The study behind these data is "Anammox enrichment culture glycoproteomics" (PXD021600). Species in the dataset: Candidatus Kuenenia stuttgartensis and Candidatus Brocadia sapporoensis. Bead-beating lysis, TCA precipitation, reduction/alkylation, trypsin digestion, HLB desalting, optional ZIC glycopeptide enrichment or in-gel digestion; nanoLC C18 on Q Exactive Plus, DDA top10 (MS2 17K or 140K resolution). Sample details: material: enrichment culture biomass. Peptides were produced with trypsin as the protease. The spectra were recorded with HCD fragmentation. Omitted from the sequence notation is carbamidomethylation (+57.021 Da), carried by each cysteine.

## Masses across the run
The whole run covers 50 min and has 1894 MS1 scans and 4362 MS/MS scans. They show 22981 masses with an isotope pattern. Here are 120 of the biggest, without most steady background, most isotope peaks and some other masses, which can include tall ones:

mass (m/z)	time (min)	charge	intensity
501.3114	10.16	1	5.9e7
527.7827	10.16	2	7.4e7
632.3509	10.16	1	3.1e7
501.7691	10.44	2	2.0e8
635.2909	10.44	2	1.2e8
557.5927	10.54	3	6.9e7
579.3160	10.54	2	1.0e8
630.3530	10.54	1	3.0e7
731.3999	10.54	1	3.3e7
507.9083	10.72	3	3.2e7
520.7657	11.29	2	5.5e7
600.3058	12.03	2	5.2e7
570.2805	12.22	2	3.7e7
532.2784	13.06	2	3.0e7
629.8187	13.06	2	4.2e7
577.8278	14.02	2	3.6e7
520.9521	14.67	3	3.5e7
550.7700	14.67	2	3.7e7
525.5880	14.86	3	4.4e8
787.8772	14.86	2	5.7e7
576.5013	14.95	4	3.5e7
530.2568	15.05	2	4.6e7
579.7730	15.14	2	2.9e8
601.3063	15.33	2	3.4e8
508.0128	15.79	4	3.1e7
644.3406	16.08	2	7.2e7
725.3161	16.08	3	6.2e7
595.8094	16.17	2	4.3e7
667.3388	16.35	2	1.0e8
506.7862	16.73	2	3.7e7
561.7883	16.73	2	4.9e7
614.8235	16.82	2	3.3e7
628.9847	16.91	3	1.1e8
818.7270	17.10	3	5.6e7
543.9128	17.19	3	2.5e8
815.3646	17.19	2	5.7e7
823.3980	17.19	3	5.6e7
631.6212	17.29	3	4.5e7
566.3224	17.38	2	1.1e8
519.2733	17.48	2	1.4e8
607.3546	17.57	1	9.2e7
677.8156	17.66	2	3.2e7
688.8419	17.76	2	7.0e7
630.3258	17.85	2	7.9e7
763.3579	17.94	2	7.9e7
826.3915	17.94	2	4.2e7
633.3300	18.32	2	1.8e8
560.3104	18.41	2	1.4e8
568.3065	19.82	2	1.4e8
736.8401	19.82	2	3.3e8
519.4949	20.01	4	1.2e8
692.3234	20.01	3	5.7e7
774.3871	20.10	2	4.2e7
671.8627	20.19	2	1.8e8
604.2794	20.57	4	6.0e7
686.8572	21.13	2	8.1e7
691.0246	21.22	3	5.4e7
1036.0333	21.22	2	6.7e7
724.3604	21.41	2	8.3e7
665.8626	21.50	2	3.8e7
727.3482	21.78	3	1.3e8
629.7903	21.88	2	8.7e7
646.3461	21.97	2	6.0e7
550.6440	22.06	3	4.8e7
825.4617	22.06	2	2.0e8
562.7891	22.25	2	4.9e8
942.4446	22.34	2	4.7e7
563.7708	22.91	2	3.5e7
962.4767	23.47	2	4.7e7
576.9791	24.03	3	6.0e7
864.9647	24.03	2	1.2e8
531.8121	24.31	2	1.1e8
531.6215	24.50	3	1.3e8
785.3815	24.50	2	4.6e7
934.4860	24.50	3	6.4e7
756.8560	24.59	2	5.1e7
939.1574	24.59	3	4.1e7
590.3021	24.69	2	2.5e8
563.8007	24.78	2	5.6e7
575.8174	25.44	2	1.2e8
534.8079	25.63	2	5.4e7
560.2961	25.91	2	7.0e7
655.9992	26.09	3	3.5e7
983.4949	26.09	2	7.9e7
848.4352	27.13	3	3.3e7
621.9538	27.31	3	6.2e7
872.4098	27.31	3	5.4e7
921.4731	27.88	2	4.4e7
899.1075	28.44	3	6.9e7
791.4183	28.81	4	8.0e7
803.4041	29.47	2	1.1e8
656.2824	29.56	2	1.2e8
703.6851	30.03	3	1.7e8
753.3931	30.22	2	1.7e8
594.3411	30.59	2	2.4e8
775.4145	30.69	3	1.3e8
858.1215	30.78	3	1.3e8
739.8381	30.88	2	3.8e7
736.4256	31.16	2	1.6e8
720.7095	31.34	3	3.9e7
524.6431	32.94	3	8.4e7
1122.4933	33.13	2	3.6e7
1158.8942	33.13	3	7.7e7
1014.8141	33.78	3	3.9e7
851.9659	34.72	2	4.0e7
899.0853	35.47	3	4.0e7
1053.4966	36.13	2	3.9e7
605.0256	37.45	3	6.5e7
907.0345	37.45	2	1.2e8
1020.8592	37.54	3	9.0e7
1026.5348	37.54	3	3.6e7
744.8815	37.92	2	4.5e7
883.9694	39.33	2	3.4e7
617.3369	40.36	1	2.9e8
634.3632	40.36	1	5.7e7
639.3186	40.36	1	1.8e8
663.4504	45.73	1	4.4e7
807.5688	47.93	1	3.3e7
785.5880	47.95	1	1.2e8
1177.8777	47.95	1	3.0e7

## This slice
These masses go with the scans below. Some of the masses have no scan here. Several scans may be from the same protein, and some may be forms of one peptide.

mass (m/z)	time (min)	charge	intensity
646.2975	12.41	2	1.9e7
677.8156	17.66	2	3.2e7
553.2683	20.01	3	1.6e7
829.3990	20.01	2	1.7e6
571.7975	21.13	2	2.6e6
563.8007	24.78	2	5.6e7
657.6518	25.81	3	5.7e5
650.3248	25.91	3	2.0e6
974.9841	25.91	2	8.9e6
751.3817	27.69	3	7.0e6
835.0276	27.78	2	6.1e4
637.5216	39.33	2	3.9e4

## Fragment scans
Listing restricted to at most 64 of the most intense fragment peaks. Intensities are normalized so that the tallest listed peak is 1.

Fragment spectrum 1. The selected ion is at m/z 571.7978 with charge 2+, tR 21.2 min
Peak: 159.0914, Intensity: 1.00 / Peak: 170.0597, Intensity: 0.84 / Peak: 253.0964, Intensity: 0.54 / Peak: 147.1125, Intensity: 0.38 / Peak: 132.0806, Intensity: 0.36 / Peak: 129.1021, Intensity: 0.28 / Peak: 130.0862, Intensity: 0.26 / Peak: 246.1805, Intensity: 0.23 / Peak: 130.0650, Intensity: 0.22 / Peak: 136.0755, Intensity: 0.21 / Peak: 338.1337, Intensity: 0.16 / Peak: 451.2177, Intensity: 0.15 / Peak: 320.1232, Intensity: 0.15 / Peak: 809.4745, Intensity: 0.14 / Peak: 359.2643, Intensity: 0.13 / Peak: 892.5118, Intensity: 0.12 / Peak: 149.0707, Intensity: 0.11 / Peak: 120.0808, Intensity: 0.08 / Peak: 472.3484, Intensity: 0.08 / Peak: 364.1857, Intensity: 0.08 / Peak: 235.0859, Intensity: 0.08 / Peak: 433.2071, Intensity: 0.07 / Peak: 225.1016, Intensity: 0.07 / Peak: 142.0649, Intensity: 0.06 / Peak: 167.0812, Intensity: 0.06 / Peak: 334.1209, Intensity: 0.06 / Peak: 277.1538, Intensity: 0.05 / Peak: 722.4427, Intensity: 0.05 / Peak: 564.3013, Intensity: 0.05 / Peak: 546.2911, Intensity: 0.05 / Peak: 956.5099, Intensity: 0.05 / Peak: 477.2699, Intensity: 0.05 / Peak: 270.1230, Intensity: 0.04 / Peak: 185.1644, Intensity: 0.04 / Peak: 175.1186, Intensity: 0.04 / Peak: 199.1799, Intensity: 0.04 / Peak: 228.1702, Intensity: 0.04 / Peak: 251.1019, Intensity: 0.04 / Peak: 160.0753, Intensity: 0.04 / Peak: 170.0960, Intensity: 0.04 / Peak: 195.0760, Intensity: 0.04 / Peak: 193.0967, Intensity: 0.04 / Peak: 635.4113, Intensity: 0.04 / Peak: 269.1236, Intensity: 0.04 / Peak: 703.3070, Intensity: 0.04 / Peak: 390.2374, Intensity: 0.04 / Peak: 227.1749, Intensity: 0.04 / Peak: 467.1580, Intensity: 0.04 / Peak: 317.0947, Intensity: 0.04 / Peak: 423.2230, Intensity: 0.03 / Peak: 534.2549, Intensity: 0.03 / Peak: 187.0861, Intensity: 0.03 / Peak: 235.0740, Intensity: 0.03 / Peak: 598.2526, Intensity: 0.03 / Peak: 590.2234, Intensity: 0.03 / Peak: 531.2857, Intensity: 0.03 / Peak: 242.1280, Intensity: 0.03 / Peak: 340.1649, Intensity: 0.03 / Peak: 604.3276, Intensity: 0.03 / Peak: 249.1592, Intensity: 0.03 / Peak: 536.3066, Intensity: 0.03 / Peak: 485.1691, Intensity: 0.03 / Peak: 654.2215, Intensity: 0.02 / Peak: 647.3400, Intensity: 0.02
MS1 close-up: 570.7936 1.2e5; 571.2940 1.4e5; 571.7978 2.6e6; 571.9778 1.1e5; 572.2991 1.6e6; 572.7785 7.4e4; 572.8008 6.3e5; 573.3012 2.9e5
Peak assignments: y1-H2O 129.1021 | y1-NH3 130.0862 | imm(Y) 136.0755 | y1 147.1125 | imm(W) 159.0914 | y2-H2O 228.1702 | y2 246.1805 | b2-CH4SO 270.1230 | int(SSY-H2O) 320.1232 | b2 334.1209 | int(SSY) 338.1337 | y3 359.2643 | int(SYL) 364.1857 | int(YLL) 390.2374 | int(SSYL) 451.2177 | y4 472.3484 | int(SYLL) 477.2699 | int(M(ox)SSY) 485.1691 | y5 635.4113 | y6 722.4427 | y7 809.4745 | y8-CH4SO 892.5118 | y8 956.5099
Peptide call: WM(ox)SSYLLVK (0.99)
Protein: Rhamnogalacturonan lyase domain-containing protein (kustd1713, Q1PZE4, Kuenenia stuttgartiensis)

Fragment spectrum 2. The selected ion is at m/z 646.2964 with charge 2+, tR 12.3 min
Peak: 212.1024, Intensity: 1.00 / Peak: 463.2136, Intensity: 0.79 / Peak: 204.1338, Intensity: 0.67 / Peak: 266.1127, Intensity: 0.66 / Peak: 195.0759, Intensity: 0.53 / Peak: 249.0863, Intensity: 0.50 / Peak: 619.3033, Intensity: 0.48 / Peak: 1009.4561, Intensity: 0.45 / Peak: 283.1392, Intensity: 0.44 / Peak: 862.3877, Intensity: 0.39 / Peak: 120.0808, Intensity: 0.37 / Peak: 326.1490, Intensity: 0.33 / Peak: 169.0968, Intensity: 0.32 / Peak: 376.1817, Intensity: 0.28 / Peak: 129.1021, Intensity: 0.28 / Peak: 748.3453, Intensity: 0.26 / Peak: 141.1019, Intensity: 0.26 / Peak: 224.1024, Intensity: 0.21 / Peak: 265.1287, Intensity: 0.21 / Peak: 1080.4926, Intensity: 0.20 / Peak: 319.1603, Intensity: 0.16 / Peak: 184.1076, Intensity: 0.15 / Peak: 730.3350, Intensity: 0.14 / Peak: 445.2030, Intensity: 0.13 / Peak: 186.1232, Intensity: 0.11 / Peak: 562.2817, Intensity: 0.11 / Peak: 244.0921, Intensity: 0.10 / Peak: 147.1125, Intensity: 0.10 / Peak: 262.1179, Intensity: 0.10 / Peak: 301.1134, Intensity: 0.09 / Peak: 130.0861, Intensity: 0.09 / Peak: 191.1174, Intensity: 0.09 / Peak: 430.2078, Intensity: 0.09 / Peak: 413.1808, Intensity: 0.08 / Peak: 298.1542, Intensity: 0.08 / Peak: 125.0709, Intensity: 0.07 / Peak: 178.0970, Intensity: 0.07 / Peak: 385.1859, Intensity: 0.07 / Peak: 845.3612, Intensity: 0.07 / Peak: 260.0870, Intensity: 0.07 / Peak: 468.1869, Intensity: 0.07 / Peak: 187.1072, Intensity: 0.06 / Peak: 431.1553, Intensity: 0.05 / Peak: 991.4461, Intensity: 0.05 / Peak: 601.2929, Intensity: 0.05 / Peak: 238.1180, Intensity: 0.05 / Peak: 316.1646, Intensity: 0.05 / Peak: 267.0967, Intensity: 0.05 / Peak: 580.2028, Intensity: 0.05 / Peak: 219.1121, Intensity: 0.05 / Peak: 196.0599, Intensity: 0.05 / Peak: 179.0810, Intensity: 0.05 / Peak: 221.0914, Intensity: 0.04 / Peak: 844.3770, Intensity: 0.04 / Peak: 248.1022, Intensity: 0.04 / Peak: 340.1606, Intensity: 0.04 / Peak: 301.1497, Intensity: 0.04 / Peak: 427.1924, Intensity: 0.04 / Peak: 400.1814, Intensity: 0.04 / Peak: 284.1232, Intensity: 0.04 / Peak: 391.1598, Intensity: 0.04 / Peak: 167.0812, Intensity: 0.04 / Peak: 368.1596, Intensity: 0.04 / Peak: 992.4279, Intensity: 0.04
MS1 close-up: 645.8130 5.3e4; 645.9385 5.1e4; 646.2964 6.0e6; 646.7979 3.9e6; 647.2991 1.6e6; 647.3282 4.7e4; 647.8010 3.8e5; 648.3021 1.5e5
Peak assignments: imm(F) 120.0808 | y1-H2O 129.1021 | y1-NH3 130.0861 | int(PA-CO) 141.1019 | y1 147.1125 | int(PA) 169.0968 | a2 184.1076 | y2-H2O 186.1232 | y2-NH3 187.1072 | int(AF-CO) 191.1174 | b2-NH3 195.0759 | y2 204.1338 | b2 212.1024 | int(AF) 219.1121 | int(NE) 244.0921 | int(SGN(deam)) 260.0870 | int(FN) 262.1179 | b3-H2O 265.1287 | b3-NH3 266.1127 | b3 283.1392 | int(NEG) 301.1134 | y7-H2O 2+ 301.1497 | int(PAF) 316.1646 | y3 319.1603 | y4 376.1817 | int(FNE) 391.1598 | int(NEGV) 400.1814 | b4-NH3 413.1808 | b4 430.2078 | y5-H2O 445.2030 | y5 463.2136 | y6 562.2817 | y7-H2O 601.2929 | y7 619.3033 | y8-H2O 730.3350 | y8 748.3453 | y9-H2O 844.3770 | y9-NH3 845.3612 | y9 862.3877 | y10-H2O 991.4461 | y10-NH3 992.4279 | y10 1009.4561 | y11 1080.4926
Peptide call: NPAFNEGVSGN(deam)GK (0.99)
Protein: Rhamnogalacturonan lyase domain-containing protein (kustd1713, Q1PZE4, Kuenenia stuttgartiensis)

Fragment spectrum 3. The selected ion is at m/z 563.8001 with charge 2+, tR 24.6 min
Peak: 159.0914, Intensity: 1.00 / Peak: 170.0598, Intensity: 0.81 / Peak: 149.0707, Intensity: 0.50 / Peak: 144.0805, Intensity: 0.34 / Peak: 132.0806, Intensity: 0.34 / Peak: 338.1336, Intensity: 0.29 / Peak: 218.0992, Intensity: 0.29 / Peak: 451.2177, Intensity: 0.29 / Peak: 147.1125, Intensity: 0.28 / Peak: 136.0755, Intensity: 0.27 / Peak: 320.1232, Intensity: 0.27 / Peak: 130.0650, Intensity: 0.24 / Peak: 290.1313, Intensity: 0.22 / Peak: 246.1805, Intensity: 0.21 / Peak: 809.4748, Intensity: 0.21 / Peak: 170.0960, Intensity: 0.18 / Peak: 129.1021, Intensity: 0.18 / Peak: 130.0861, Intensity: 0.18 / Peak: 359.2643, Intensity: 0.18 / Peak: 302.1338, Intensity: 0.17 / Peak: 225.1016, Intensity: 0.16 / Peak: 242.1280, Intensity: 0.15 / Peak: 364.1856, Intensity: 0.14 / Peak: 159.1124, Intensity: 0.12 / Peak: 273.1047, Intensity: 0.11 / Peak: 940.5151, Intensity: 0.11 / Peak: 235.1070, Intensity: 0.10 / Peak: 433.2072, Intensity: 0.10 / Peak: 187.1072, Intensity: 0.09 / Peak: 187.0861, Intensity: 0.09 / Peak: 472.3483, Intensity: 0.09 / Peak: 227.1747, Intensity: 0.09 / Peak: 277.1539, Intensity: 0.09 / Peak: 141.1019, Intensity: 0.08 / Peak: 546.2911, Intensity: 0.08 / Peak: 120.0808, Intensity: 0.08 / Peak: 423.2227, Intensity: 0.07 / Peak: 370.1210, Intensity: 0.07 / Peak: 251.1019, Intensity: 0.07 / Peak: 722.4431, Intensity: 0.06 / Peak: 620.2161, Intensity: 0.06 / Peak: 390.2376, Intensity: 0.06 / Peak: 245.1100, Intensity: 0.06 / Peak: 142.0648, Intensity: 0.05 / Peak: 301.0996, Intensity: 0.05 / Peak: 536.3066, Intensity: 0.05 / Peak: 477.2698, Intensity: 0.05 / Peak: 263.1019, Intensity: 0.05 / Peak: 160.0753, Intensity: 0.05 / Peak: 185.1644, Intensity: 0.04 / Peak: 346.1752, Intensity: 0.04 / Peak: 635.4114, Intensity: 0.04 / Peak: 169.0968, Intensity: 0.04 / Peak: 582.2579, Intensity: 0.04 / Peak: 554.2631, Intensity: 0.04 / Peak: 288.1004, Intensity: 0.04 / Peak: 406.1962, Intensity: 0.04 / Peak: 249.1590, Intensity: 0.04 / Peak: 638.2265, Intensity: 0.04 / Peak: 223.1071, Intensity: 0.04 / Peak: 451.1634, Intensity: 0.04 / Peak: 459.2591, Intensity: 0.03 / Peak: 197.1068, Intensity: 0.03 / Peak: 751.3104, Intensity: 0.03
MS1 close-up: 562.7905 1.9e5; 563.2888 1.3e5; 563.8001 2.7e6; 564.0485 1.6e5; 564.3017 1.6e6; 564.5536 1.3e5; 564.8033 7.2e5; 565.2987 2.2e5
Against scan 1, the neutral mass is about 16.00 Da lighter. The peaks in common include scan 1's y1, y2, y3, y4, y5, y6 and y7. Shifted by that mass: that scan's y8 to 940.5151.
Peak assignments: y1-H2O 129.1021 | y1-NH3 130.0861 | imm(Y) 136.0755 | y1 147.1125 | imm(W) 159.0914 | y2 246.1805 | a2 290.1313 | int(SSY-H2O) 320.1232 | int(SSY) 338.1336 | int(SYL-H2O) 346.1752 | y3 359.2643 | int(SYL) 364.1856 | int(YLL) 390.2376 | int(SSYL) 451.2177 | y4 472.3483 | int(SYLL) 477.2698 | y5 635.4114 | y6 722.4431 | y7 809.4748 | y8 940.5151
Peptide call: WMSSYLLVK (0.99)
Protein: Rhamnogalacturonan lyase domain-containing protein (kustd1713, Q1PZE4, Kuenenia stuttgartiensis)

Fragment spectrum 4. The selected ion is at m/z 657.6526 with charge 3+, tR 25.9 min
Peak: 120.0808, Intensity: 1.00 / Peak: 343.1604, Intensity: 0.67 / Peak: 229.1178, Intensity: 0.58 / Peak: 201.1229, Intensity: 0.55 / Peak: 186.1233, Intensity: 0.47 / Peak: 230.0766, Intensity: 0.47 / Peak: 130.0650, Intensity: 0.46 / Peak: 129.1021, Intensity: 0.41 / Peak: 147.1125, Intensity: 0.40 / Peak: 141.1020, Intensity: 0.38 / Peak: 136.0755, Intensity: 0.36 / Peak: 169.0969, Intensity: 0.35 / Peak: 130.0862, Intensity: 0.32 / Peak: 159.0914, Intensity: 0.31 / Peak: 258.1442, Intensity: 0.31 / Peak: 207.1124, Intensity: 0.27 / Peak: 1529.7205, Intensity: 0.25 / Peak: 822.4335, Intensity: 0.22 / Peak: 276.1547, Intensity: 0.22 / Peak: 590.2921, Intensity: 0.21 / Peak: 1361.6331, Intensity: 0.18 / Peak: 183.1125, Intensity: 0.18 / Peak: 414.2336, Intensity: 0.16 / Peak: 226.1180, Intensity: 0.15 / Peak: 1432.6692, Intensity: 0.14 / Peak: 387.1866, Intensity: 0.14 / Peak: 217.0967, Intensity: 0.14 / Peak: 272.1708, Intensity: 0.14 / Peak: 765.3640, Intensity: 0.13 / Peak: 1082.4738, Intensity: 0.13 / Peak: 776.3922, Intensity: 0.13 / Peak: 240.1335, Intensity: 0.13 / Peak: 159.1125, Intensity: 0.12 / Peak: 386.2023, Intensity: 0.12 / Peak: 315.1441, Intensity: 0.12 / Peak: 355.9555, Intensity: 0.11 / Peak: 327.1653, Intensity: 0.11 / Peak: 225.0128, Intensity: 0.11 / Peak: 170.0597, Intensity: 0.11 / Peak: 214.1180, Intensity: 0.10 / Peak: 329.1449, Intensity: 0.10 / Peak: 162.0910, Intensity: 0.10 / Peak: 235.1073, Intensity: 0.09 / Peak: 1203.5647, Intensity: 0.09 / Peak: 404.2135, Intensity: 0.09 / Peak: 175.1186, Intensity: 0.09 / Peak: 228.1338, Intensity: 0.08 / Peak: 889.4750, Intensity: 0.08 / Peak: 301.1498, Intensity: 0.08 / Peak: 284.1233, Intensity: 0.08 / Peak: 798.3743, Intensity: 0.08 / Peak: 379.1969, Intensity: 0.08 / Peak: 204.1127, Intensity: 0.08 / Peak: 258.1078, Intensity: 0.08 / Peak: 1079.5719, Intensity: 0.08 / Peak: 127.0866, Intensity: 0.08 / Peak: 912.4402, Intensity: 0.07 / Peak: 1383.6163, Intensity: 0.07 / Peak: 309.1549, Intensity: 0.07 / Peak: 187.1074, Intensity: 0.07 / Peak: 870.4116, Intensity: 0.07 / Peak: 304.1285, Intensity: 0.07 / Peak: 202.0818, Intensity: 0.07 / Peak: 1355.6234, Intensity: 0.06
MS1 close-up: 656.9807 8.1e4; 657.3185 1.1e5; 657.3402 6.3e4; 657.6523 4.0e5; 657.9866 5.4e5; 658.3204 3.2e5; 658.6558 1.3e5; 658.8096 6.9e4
Peak assignments: y1-H2O 129.1021 | y1-NH3 130.0862 | imm(Y) 136.0755 | int(PA-CO) 141.1020 | y1 147.1125 | imm(W) 159.0914 | int(SV-CO) 159.1125 | int(PA) 169.0969 | int(NV-CO) 186.1233 | int(SV) 187.1074 | a2 201.1229 | int(DN-CO) 202.0818 | int(NV) 214.1180 | int(PAG) 226.1180 | b2 229.1178 | int(DN) 230.0766 | int(QE) 258.1078 | y2-H2O 258.1442 | y2 276.1547 | int(WQ) 315.1441 | int(PAGT) 327.1653 | int(DNV) 329.1449 | b3 343.1604 | y3-H2O 386.2023 | y3-NH3 387.1866 | y3 404.2135 | y4 590.2921 | y13 2+ 765.3640 | y6 776.3922 | y7 889.4750 | b10 1082.4738 | y9 1203.5647 | y11 1361.6331 | y12 1432.6692 | y13 1529.7205
Peptide call: IDNVPAGTYEISVWQEK with a sodium ion in place of a proton (+21.982 Da); the site is not settled (0.90)
Protein: Rhamnogalacturonan lyase domain-containing protein (kustd1713, Q1PZE4, Kuenenia stuttgartiensis)

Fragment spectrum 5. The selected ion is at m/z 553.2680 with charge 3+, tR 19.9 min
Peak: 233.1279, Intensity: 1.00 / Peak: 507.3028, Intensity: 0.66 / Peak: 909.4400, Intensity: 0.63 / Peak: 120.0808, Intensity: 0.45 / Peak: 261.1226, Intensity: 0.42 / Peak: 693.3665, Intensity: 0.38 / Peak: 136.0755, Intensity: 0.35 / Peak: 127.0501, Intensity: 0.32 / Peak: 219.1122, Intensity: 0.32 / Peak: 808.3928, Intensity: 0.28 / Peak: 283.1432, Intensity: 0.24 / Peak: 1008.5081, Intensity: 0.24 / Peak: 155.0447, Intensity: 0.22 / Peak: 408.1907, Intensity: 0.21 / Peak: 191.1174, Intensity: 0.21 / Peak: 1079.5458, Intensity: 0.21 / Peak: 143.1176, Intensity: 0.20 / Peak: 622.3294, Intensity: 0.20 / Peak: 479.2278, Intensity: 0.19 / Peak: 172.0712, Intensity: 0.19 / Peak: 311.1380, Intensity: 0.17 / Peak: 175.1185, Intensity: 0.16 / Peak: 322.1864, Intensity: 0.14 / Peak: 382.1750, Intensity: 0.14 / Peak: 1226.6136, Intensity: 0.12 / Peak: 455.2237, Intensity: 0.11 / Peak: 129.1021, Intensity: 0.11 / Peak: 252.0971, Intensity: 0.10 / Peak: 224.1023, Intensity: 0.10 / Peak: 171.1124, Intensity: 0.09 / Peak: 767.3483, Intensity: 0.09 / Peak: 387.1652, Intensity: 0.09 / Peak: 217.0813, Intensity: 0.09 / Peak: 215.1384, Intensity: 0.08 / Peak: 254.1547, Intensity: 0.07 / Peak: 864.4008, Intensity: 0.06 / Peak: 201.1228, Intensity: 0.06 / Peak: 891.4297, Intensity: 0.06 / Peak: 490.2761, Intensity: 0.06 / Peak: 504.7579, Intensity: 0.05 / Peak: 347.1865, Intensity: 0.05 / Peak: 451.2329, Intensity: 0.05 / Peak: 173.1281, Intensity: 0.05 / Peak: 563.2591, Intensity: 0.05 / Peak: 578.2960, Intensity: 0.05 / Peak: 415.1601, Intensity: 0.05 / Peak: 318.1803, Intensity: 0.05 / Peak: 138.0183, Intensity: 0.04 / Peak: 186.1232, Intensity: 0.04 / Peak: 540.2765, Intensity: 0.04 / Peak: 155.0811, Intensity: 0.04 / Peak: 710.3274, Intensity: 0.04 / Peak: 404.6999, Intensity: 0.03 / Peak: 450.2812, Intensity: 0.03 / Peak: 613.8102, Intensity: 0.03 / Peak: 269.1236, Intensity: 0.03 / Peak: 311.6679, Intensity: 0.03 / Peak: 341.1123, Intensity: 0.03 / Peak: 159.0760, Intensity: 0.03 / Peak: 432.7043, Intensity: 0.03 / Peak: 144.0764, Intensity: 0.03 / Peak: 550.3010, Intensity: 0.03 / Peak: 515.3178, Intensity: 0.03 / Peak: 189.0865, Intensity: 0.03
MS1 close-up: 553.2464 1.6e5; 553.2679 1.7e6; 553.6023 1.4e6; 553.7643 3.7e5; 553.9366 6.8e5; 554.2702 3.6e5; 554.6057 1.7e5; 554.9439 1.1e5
Peak assignments: imm(F) 120.0808 | imm(Y) 136.0755 | int(AV-CO) 143.1176 | a2 144.0764 | b2-NH3 155.0447 | int(AV) 171.1124 | b2 172.0712 | int(VT-CO) 173.1281 | y1 175.1185 | int(GK) 186.1232 | int(TD-CO) 189.0865 | int(FA-CO) 191.1174 | int(VT) 201.1228 | int(TD) 217.0813 | int(FA) 219.1122 | int(PY-CO) 233.1279 | b3-NH3 252.0971 | y4 2+ 254.1547 | int(PY) 261.1226 | b3 269.1236 | int(YF-CO) 283.1432 | int(YF) 311.1380 | y5 2+ 311.6679 | int(FAV) 318.1803 | y2 322.1864 | y6 2+ 347.1865 | int(YFA) 382.1750 | y7 2+ 404.6999 | int(PYF) 408.1907 | b4-NH3 415.1601 | y3 450.2812 | y8 2+ 455.2237 | int(PYFA) 479.2278 | y4-NH3 490.2761 | y9 2+ 504.7579 | y4 507.3028 | y10 2+ 540.2765 | int(PYFAV) 578.2960 | y11 2+ 613.8102 | y5 622.3294 | y6 693.3665 | y7 808.3928 | y8-H2O 891.4297 | y8 909.4400 | y9 1008.5081 | y10 1079.5458 | y11 1226.6136
Peptide call: GNPYFAVTDADGKFR (0.99)
Protein: Rhamnogalacturonan lyase domain-containing protein (kustd1713, Q1PZE4, Kuenenia stuttgartiensis)

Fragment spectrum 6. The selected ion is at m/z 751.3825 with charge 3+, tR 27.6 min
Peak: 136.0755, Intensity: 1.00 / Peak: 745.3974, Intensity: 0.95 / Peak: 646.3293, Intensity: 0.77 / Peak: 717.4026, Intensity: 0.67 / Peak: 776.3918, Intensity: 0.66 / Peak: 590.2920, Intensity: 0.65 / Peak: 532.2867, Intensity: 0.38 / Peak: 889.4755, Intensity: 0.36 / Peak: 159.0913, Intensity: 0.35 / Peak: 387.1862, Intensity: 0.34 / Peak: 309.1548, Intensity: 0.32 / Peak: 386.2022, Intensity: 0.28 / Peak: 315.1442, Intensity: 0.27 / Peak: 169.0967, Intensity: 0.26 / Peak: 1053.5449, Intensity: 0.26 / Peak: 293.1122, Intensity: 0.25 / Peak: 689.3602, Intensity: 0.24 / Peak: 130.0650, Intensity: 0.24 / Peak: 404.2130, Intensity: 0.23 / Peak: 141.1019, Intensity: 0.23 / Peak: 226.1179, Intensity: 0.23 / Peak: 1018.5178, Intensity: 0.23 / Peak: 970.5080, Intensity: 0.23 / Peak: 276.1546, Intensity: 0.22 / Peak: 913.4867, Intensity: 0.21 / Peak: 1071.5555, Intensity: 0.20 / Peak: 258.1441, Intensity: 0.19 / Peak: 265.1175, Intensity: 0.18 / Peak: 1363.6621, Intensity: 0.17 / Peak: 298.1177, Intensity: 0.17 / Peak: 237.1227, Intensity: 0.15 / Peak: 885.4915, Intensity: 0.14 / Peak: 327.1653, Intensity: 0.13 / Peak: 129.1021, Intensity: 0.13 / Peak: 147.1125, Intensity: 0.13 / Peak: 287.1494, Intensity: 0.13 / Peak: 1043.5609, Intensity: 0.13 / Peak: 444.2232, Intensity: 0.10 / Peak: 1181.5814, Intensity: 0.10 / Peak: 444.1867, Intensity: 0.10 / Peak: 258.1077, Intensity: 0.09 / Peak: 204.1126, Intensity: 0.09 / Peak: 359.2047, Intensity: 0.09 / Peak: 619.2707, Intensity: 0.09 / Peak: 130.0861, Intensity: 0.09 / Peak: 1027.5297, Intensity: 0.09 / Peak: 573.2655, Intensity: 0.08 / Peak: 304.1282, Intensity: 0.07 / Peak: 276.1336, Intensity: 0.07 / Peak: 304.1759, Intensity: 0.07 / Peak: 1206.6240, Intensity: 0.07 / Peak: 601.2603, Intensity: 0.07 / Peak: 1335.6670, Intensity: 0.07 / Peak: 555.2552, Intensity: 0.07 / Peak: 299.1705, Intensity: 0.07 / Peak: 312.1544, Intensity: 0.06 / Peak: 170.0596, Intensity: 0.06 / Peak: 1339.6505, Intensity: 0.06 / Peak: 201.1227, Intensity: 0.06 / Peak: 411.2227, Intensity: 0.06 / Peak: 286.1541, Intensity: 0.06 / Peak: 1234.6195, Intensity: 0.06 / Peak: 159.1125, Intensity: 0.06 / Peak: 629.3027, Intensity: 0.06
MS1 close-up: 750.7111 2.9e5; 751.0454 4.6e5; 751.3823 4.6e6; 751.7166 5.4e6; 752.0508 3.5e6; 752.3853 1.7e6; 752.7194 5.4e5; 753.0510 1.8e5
Relative to scan 4, this peptide measures about 281.19 Da heavier. Shared peaks include scan 4's y1, y2, y3, y4, y6 and y7. Moved by the same mass: that scan's b10 to 1363.6621 (b12 here).
Peak assignments: y1-H2O 129.1021 | y1-NH3 130.0861 | imm(Y) 136.0755 | int(PA-CO) 141.1019 | y1 147.1125 | imm(W) 159.0913 | int(PA) 169.0967 | int(IS) 201.1227 | int(PAG) 226.1179 | int(TY-CO) 237.1227 | int(QE) 258.1077 | y2-H2O 258.1441 | int(TY) 265.1175 | y2 276.1546 | int(VW) 286.1541 | b2-NH3 287.1494 | int(YE) 293.1122 | b2 304.1759 | int(WQ) 315.1442 | int(PAGT) 327.1653 | y3-H2O 386.2022 | y3-NH3 387.1862 | y3 404.2130 | int(WQE) 444.1867 | b4 532.2867 | y4-NH3 573.2655 | y4 590.2920 | int(PAGTYE) 619.2707 | b5-NH3 629.3027 | b5 646.3293 | y5 689.3602 | a6 717.4026 | b6 745.3974 | y6 776.3918 | a8 885.4915 | y7 889.4755 | b8 913.4867 | b9 970.5080 | y8 1018.5178 | a10 1043.5609 | b10-H2O 1053.5449 | b10 1071.5555 | y9 1181.5814 | a11 1206.6240 | b11 1234.6195 | a12 1335.6670 | y11 1339.6505 | b12 1363.6621
Peptide call: FRIDNVPAGTYEISVWQEK (0.99)
Protein: Rhamnogalacturonan lyase domain-containing protein (kustd1713, Q1PZE4, Kuenenia stuttgartiensis)

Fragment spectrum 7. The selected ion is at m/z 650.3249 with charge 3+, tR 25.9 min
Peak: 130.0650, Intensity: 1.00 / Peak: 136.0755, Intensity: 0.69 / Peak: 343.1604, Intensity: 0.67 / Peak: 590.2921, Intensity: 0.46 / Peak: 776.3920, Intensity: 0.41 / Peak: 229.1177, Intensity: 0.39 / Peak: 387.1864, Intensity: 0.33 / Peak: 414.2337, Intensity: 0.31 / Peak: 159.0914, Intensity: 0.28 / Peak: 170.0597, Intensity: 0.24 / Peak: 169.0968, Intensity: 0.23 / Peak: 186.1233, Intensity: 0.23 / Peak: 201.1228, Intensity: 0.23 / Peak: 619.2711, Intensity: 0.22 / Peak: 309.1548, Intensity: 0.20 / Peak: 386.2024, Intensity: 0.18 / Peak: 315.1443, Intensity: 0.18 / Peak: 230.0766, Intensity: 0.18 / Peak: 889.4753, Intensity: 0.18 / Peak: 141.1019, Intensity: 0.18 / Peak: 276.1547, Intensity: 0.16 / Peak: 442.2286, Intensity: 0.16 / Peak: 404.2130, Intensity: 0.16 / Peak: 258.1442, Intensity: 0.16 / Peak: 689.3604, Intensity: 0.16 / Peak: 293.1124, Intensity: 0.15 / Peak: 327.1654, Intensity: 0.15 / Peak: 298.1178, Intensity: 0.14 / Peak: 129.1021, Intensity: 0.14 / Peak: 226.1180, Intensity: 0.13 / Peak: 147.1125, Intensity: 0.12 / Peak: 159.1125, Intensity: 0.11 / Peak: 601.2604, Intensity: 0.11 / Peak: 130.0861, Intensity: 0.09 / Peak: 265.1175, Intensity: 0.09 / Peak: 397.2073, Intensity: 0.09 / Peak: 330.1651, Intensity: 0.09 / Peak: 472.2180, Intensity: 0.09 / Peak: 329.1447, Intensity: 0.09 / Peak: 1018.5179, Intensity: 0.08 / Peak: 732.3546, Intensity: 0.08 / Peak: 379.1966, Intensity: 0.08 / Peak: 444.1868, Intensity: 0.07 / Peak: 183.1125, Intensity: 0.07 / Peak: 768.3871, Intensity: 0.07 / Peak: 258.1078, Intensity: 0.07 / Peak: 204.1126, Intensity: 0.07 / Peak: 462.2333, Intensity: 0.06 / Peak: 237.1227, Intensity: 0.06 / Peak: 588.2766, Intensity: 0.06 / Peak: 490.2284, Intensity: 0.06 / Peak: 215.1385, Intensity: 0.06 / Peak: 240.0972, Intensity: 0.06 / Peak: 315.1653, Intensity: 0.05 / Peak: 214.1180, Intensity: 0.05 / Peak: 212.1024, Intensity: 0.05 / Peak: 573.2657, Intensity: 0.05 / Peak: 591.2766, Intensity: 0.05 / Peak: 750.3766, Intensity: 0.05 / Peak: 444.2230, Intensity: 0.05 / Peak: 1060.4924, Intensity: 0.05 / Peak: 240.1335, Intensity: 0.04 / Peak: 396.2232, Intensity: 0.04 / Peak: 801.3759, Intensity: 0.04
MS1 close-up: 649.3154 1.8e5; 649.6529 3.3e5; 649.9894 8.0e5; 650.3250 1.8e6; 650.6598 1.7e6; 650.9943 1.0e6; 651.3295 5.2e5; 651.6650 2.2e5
Against scan 4, this peptide measures about 21.98 Da lighter. The peaks in common include scan 4's b2, b3, y1, y2, y3, y4, y6 and y7. Shifted by that mass: scan 4's b10 to 1060.4924.
Peak assignments: y1-H2O 129.1021 | y1-NH3 130.0861 | imm(Y) 136.0755 | int(PA-CO) 141.1019 | y1 147.1125 | imm(W) 159.0914 | int(PA) 169.0968 | int(NV-CO) 186.1233 | a2 201.1228 | int(NV) 214.1180 | int(PAG) 226.1180 | b2 229.1177 | int(DN) 230.0766 | int(TY-CO) 237.1227 | int(QE-H2O) 240.0972 | int(QE) 258.1078 | y2-H2O 258.1442 | int(TY) 265.1175 | y2 276.1547 | int(YE) 293.1124 | int(WQ) 315.1443 | a3 315.1653 | int(PAGT) 327.1654 | int(DNV) 329.1447 | int(EIS) 330.1651 | b3 343.1604 | y3-H2O 386.2024 | y3-NH3 387.1864 | y3 404.2130 | a4 414.2337 | b4 442.2286 | int(WQE) 444.1868 | int(PAGTY) 490.2284 | y4-NH3 573.2657 | y4 590.2921 | int(PAGTYE) 619.2711 | y5 689.3604 | b8-H2O 750.3766 | b8 768.3871 | y6 776.3920 | y7 889.4753 | y8 1018.5179 | b10 1060.4924
Peptide call: IDNVPAGTYEISVWQEK (0.99)
Protein: Rhamnogalacturonan lyase domain-containing protein (kustd1713, Q1PZE4, Kuenenia stuttgartiensis)

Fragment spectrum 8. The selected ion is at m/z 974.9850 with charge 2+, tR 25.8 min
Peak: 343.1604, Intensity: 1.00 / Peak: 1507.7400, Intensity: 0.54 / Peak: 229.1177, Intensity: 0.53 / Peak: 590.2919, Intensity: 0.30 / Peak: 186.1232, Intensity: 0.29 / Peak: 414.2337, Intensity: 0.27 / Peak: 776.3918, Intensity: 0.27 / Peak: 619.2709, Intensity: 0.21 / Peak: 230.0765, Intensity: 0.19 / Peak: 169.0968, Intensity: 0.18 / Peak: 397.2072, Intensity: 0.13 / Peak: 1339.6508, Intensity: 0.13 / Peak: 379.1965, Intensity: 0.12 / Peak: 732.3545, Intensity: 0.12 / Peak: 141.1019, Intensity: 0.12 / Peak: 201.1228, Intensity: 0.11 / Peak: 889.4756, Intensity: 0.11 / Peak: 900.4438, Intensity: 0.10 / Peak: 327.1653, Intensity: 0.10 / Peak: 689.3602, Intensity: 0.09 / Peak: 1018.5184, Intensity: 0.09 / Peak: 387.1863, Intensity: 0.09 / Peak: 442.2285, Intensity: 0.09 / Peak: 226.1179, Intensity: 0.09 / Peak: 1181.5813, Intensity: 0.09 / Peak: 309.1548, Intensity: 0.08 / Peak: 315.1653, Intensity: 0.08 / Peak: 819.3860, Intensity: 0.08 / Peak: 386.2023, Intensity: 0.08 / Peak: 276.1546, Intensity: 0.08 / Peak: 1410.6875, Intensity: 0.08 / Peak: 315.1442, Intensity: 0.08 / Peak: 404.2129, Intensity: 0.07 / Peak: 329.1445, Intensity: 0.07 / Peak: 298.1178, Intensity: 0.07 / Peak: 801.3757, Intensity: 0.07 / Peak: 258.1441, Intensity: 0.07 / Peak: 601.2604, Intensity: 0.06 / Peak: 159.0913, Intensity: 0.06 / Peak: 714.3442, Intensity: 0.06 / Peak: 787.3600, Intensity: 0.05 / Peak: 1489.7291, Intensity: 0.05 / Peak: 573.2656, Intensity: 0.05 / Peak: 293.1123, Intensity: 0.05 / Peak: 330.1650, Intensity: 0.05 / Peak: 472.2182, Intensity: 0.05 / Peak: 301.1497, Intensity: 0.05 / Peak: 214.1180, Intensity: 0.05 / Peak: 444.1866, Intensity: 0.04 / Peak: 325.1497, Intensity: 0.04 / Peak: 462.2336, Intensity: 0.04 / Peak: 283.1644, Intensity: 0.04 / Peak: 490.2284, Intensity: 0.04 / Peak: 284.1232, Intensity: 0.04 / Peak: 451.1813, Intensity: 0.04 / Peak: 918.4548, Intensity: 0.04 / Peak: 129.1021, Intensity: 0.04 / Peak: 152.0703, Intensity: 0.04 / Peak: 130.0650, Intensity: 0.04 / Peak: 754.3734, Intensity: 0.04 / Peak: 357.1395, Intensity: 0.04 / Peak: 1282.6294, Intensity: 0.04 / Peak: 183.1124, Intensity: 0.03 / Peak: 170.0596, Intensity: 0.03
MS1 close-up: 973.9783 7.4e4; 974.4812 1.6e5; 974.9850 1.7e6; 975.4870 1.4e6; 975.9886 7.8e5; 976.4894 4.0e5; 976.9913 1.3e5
The same neutral mass as scan 7, in a different charge state and at about the same time. Recurring here: that scan's b4, y2, y3, y4, y5, y6, y7 and y8.
Peak assignments: y1-H2O 129.1021 | int(PA-CO) 141.1019 | imm(W) 159.0913 | int(PA) 169.0968 | int(NV-CO) 186.1232 | a2 201.1228 | int(NV) 214.1180 | int(PAG) 226.1179 | b2 229.1177 | int(DN) 230.0765 | y2-H2O 258.1441 | y2 276.1546 | int(YE) 293.1123 | int(WQ) 315.1442 | a3 315.1653 | b3-H2O 325.1497 | int(PAGT) 327.1653 | int(DNV) 329.1445 | int(EIS) 330.1650 | b3 343.1604 | y3-H2O 386.2023 | y3-NH3 387.1863 | y3 404.2129 | a4 414.2337 | b4 442.2285 | int(WQE) 444.1866 | int(GTYE) 451.1813 | int(PAGTY) 490.2284 | y4-NH3 573.2656 | y4 590.2919 | int(PAGTYE) 619.2709 | y5 689.3602 | y13 2+ 754.3734 | y6 776.3918 | y7 889.4756 | y8 1018.5184 | y9 1181.5813 | y10 1282.6294 | y11 1339.6508 | y12 1410.6875 | y13-H2O 1489.7291 | y13 1507.7400
Peptide call: IDNVPAGTYEISVWQEK (0.99)
Protein: Rhamnogalacturonan lyase domain-containing protein (kustd1713, Q1PZE4, Kuenenia stuttgartiensis)

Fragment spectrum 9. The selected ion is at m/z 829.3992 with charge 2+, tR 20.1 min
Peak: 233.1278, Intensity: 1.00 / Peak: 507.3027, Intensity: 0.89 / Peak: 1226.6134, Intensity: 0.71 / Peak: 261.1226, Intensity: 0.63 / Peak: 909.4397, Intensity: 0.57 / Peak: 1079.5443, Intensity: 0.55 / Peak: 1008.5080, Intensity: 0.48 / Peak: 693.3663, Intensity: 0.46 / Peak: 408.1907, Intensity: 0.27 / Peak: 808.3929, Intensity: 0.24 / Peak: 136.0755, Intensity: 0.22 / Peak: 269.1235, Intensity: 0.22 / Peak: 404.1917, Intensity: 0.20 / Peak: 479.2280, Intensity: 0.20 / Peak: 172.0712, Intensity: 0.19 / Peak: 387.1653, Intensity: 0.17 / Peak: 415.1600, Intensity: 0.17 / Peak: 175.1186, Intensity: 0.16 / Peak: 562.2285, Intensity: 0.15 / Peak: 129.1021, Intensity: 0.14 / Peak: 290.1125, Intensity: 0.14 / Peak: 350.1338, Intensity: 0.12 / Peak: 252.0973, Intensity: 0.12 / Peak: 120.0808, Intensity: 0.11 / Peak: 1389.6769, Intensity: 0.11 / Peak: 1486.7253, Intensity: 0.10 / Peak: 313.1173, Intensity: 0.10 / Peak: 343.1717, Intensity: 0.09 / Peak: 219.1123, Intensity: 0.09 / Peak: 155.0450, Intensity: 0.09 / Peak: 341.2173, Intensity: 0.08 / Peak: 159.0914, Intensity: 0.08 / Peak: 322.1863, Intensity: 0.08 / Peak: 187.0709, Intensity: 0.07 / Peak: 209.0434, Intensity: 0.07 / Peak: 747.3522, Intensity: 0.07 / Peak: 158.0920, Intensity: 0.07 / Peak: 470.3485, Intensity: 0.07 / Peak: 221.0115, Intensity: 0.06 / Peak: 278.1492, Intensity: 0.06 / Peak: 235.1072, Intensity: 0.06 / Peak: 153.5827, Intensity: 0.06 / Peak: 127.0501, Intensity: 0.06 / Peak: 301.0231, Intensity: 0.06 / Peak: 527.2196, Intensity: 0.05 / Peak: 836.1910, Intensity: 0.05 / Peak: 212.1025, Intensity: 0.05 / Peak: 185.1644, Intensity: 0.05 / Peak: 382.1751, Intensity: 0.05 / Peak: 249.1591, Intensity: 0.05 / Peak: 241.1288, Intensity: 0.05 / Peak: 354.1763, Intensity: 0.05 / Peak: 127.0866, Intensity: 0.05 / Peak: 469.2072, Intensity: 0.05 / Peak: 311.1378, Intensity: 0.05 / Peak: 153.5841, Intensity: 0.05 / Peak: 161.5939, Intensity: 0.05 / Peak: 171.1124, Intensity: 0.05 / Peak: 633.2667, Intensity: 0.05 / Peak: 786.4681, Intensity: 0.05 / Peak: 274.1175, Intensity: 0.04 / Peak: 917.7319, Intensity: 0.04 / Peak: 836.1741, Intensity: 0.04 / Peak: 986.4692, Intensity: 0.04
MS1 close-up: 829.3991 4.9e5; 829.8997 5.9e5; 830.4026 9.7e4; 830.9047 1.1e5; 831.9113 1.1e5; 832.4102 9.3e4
The same neutral mass as scan 5, in a different charge state and at about the same time. Shared peaks include that scan's y2, y4, y6, y7, y8, y9, y10 and y11.
Peak assignments: imm(F) 120.0808 | imm(Y) 136.0755 | b2-NH3 155.0450 | y1-NH3 158.0920 | int(AV) 171.1124 | b2 172.0712 | y1 175.1186 | int(DA) 187.0709 | int(NP) 212.1025 | int(FA) 219.1123 | int(PY-CO) 233.1278 | a3 241.1288 | b3-NH3 252.0973 | int(PY) 261.1226 | b3 269.1235 | int(YF) 311.1378 | y2 322.1863 | int(YFA) 382.1751 | int(PYF) 408.1907 | b4-NH3 415.1600 | int(PYFA) 479.2280 | y4 507.3027 | b5-NH3 562.2285 | b6-NH3 633.2667 | y6 693.3663 | y7 808.3929 | y8 909.4397 | y9 1008.5080 | y10 1079.5443 | y11 1226.6134 | y12 1389.6769 | y13 1486.7253
Peptide call: GNPYFAVTDADGKFR (0.99)
Protein: Rhamnogalacturonan lyase domain-containing protein (kustd1713, Q1PZE4, Kuenenia stuttgartiensis)

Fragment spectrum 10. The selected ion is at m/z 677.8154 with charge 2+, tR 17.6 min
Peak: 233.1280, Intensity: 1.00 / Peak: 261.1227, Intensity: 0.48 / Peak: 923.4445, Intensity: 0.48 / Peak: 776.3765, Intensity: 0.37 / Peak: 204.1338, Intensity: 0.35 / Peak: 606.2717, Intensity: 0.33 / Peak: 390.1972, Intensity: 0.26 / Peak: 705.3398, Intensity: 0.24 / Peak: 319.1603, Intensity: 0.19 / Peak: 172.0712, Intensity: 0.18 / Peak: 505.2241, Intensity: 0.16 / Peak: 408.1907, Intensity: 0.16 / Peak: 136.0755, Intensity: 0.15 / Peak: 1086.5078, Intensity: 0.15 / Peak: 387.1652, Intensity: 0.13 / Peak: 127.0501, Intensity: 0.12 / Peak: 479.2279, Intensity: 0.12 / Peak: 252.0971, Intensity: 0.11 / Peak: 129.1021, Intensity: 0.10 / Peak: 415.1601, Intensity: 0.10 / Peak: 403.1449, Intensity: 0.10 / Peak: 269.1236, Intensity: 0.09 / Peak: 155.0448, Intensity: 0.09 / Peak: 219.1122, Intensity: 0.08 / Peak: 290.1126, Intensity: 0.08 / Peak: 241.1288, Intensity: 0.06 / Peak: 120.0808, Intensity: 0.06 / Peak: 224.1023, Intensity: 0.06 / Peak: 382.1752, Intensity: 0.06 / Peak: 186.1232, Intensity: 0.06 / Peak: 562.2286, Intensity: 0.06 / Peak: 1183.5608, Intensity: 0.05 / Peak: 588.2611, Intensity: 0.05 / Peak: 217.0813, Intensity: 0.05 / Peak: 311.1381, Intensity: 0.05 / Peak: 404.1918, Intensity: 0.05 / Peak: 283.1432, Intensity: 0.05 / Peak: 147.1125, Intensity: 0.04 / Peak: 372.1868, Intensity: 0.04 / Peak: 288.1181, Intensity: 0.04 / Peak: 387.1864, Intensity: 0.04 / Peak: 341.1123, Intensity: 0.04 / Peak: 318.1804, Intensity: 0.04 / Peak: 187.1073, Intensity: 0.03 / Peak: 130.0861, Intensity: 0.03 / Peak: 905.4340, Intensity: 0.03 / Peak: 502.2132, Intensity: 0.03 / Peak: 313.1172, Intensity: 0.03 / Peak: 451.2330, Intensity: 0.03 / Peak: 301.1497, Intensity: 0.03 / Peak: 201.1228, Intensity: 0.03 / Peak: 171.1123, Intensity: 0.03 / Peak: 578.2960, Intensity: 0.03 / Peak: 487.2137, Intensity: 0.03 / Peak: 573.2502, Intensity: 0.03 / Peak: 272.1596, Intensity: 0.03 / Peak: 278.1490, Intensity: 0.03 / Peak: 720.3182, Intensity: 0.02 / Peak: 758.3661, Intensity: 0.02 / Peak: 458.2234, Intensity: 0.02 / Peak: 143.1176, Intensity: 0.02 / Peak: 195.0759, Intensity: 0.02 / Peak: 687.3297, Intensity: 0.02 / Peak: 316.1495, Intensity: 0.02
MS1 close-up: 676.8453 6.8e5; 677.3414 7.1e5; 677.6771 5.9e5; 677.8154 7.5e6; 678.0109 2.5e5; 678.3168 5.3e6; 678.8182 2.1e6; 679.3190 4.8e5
Compared with scan 5, this peptide measures about 303.17 Da lighter. The peaks in common include that scan's b2 and b3. Moved by the same mass: scan 5's y3 to 147.1125 (y1 here), y4 to 204.1338 (y2 here), y5 to 319.1603 (y3 here), y6 to 390.1972 (y4 here), y7 to 505.2241 (y5 here).
Peak assignments: imm(F) 120.0808 | y1-H2O 129.1021 | y1-NH3 130.0861 | imm(Y) 136.0755 | int(AV-CO) 143.1176 | y1 147.1125 | b2-NH3 155.0448 | int(AV) 171.1123 | b2 172.0712 | y2-H2O 186.1232 | y2-NH3 187.1073 | int(VT) 201.1228 | y2 204.1338 | int(TD) 217.0813 | int(FA) 219.1122 | int(PY-CO) 233.1280 | a3 241.1288 | b3-NH3 252.0971 | int(PY) 261.1227 | b3 269.1236 | int(AVT) 272.1596 | int(YF-CO) 283.1432 | int(TDA) 288.1181 | y3-H2O 301.1497 | int(YF) 311.1381 | int(VTD) 316.1495 | int(FAV) 318.1804 | y3 319.1603 | y4-H2O 372.1868 | int(YFA) 382.1752 | int(AVTD) 387.1864 | y4 390.1972 | int(TDAD) 403.1449 | int(PYF) 408.1907 | b4-NH3 415.1601 | int(PYFA) 479.2279 | y5-H2O 487.2137 | y5 505.2241 | b5-NH3 562.2286 | int(PYFAV) 578.2960 | y6-H2O 588.2611 | y6 606.2717 | y7-H2O 687.3297 | y7 705.3398 | y8-H2O 758.3661 | y8 776.3765 | y9-H2O 905.4340 | y9 923.4445 | y10 1086.5078 | y11 1183.5608
Peptide call: GNPYFAVTDADGK (0.99)
Protein: Rhamnogalacturonan lyase domain-containing protein (kustd1713, Q1PZE4, Kuenenia stuttgartiensis)

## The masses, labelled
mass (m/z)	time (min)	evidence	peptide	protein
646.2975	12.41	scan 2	NPAFNEGVSGN(deam)GK	Rhamnogalacturonan lyase domain-containing protein (Q1PZE4)
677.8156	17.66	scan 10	GNPYFAVTDADGK	Rhamnogalacturonan lyase domain-containing protein (Q1PZE4)
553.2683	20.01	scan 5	GNPYFAVTDADGKFR	Rhamnogalacturonan lyase domain-containing protein (Q1PZE4)
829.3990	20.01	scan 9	GNPYFAVTDADGKFR	Rhamnogalacturonan lyase domain-containing protein (Q1PZE4)
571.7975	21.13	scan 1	WM(ox)SSYLLVK	Rhamnogalacturonan lyase domain-containing protein (Q1PZE4)
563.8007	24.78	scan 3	WMSSYLLVK	Rhamnogalacturonan lyase domain-containing protein (Q1PZE4)
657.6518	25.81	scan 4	IDNVPAGTYEISVWQEK with a sodium ion in place of a proton (+21.982 Da) (unlocalised)	Rhamnogalacturonan lyase domain-containing protein (Q1PZE4)
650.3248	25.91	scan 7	IDNVPAGTYEISVWQEK	Rhamnogalacturonan lyase domain-containing protein (Q1PZE4)
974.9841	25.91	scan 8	IDNVPAGTYEISVWQEK	Rhamnogalacturonan lyase domain-containing protein (Q1PZE4)
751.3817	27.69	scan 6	FRIDNVPAGTYEISVWQEK	Rhamnogalacturonan lyase domain-containing protein (Q1PZE4)
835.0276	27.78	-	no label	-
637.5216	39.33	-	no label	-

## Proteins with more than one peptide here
- Scans 1, 2, 3, 4, 5, 6, 7, 8, 9 and 10: 6 peptides of Rhamnogalacturonan lyase domain-containing protein (kustd1713, Q1PZE4, Kuenenia stuttgartiensis). These scans cover residues 155-167 and 187-227 of its 252 residues.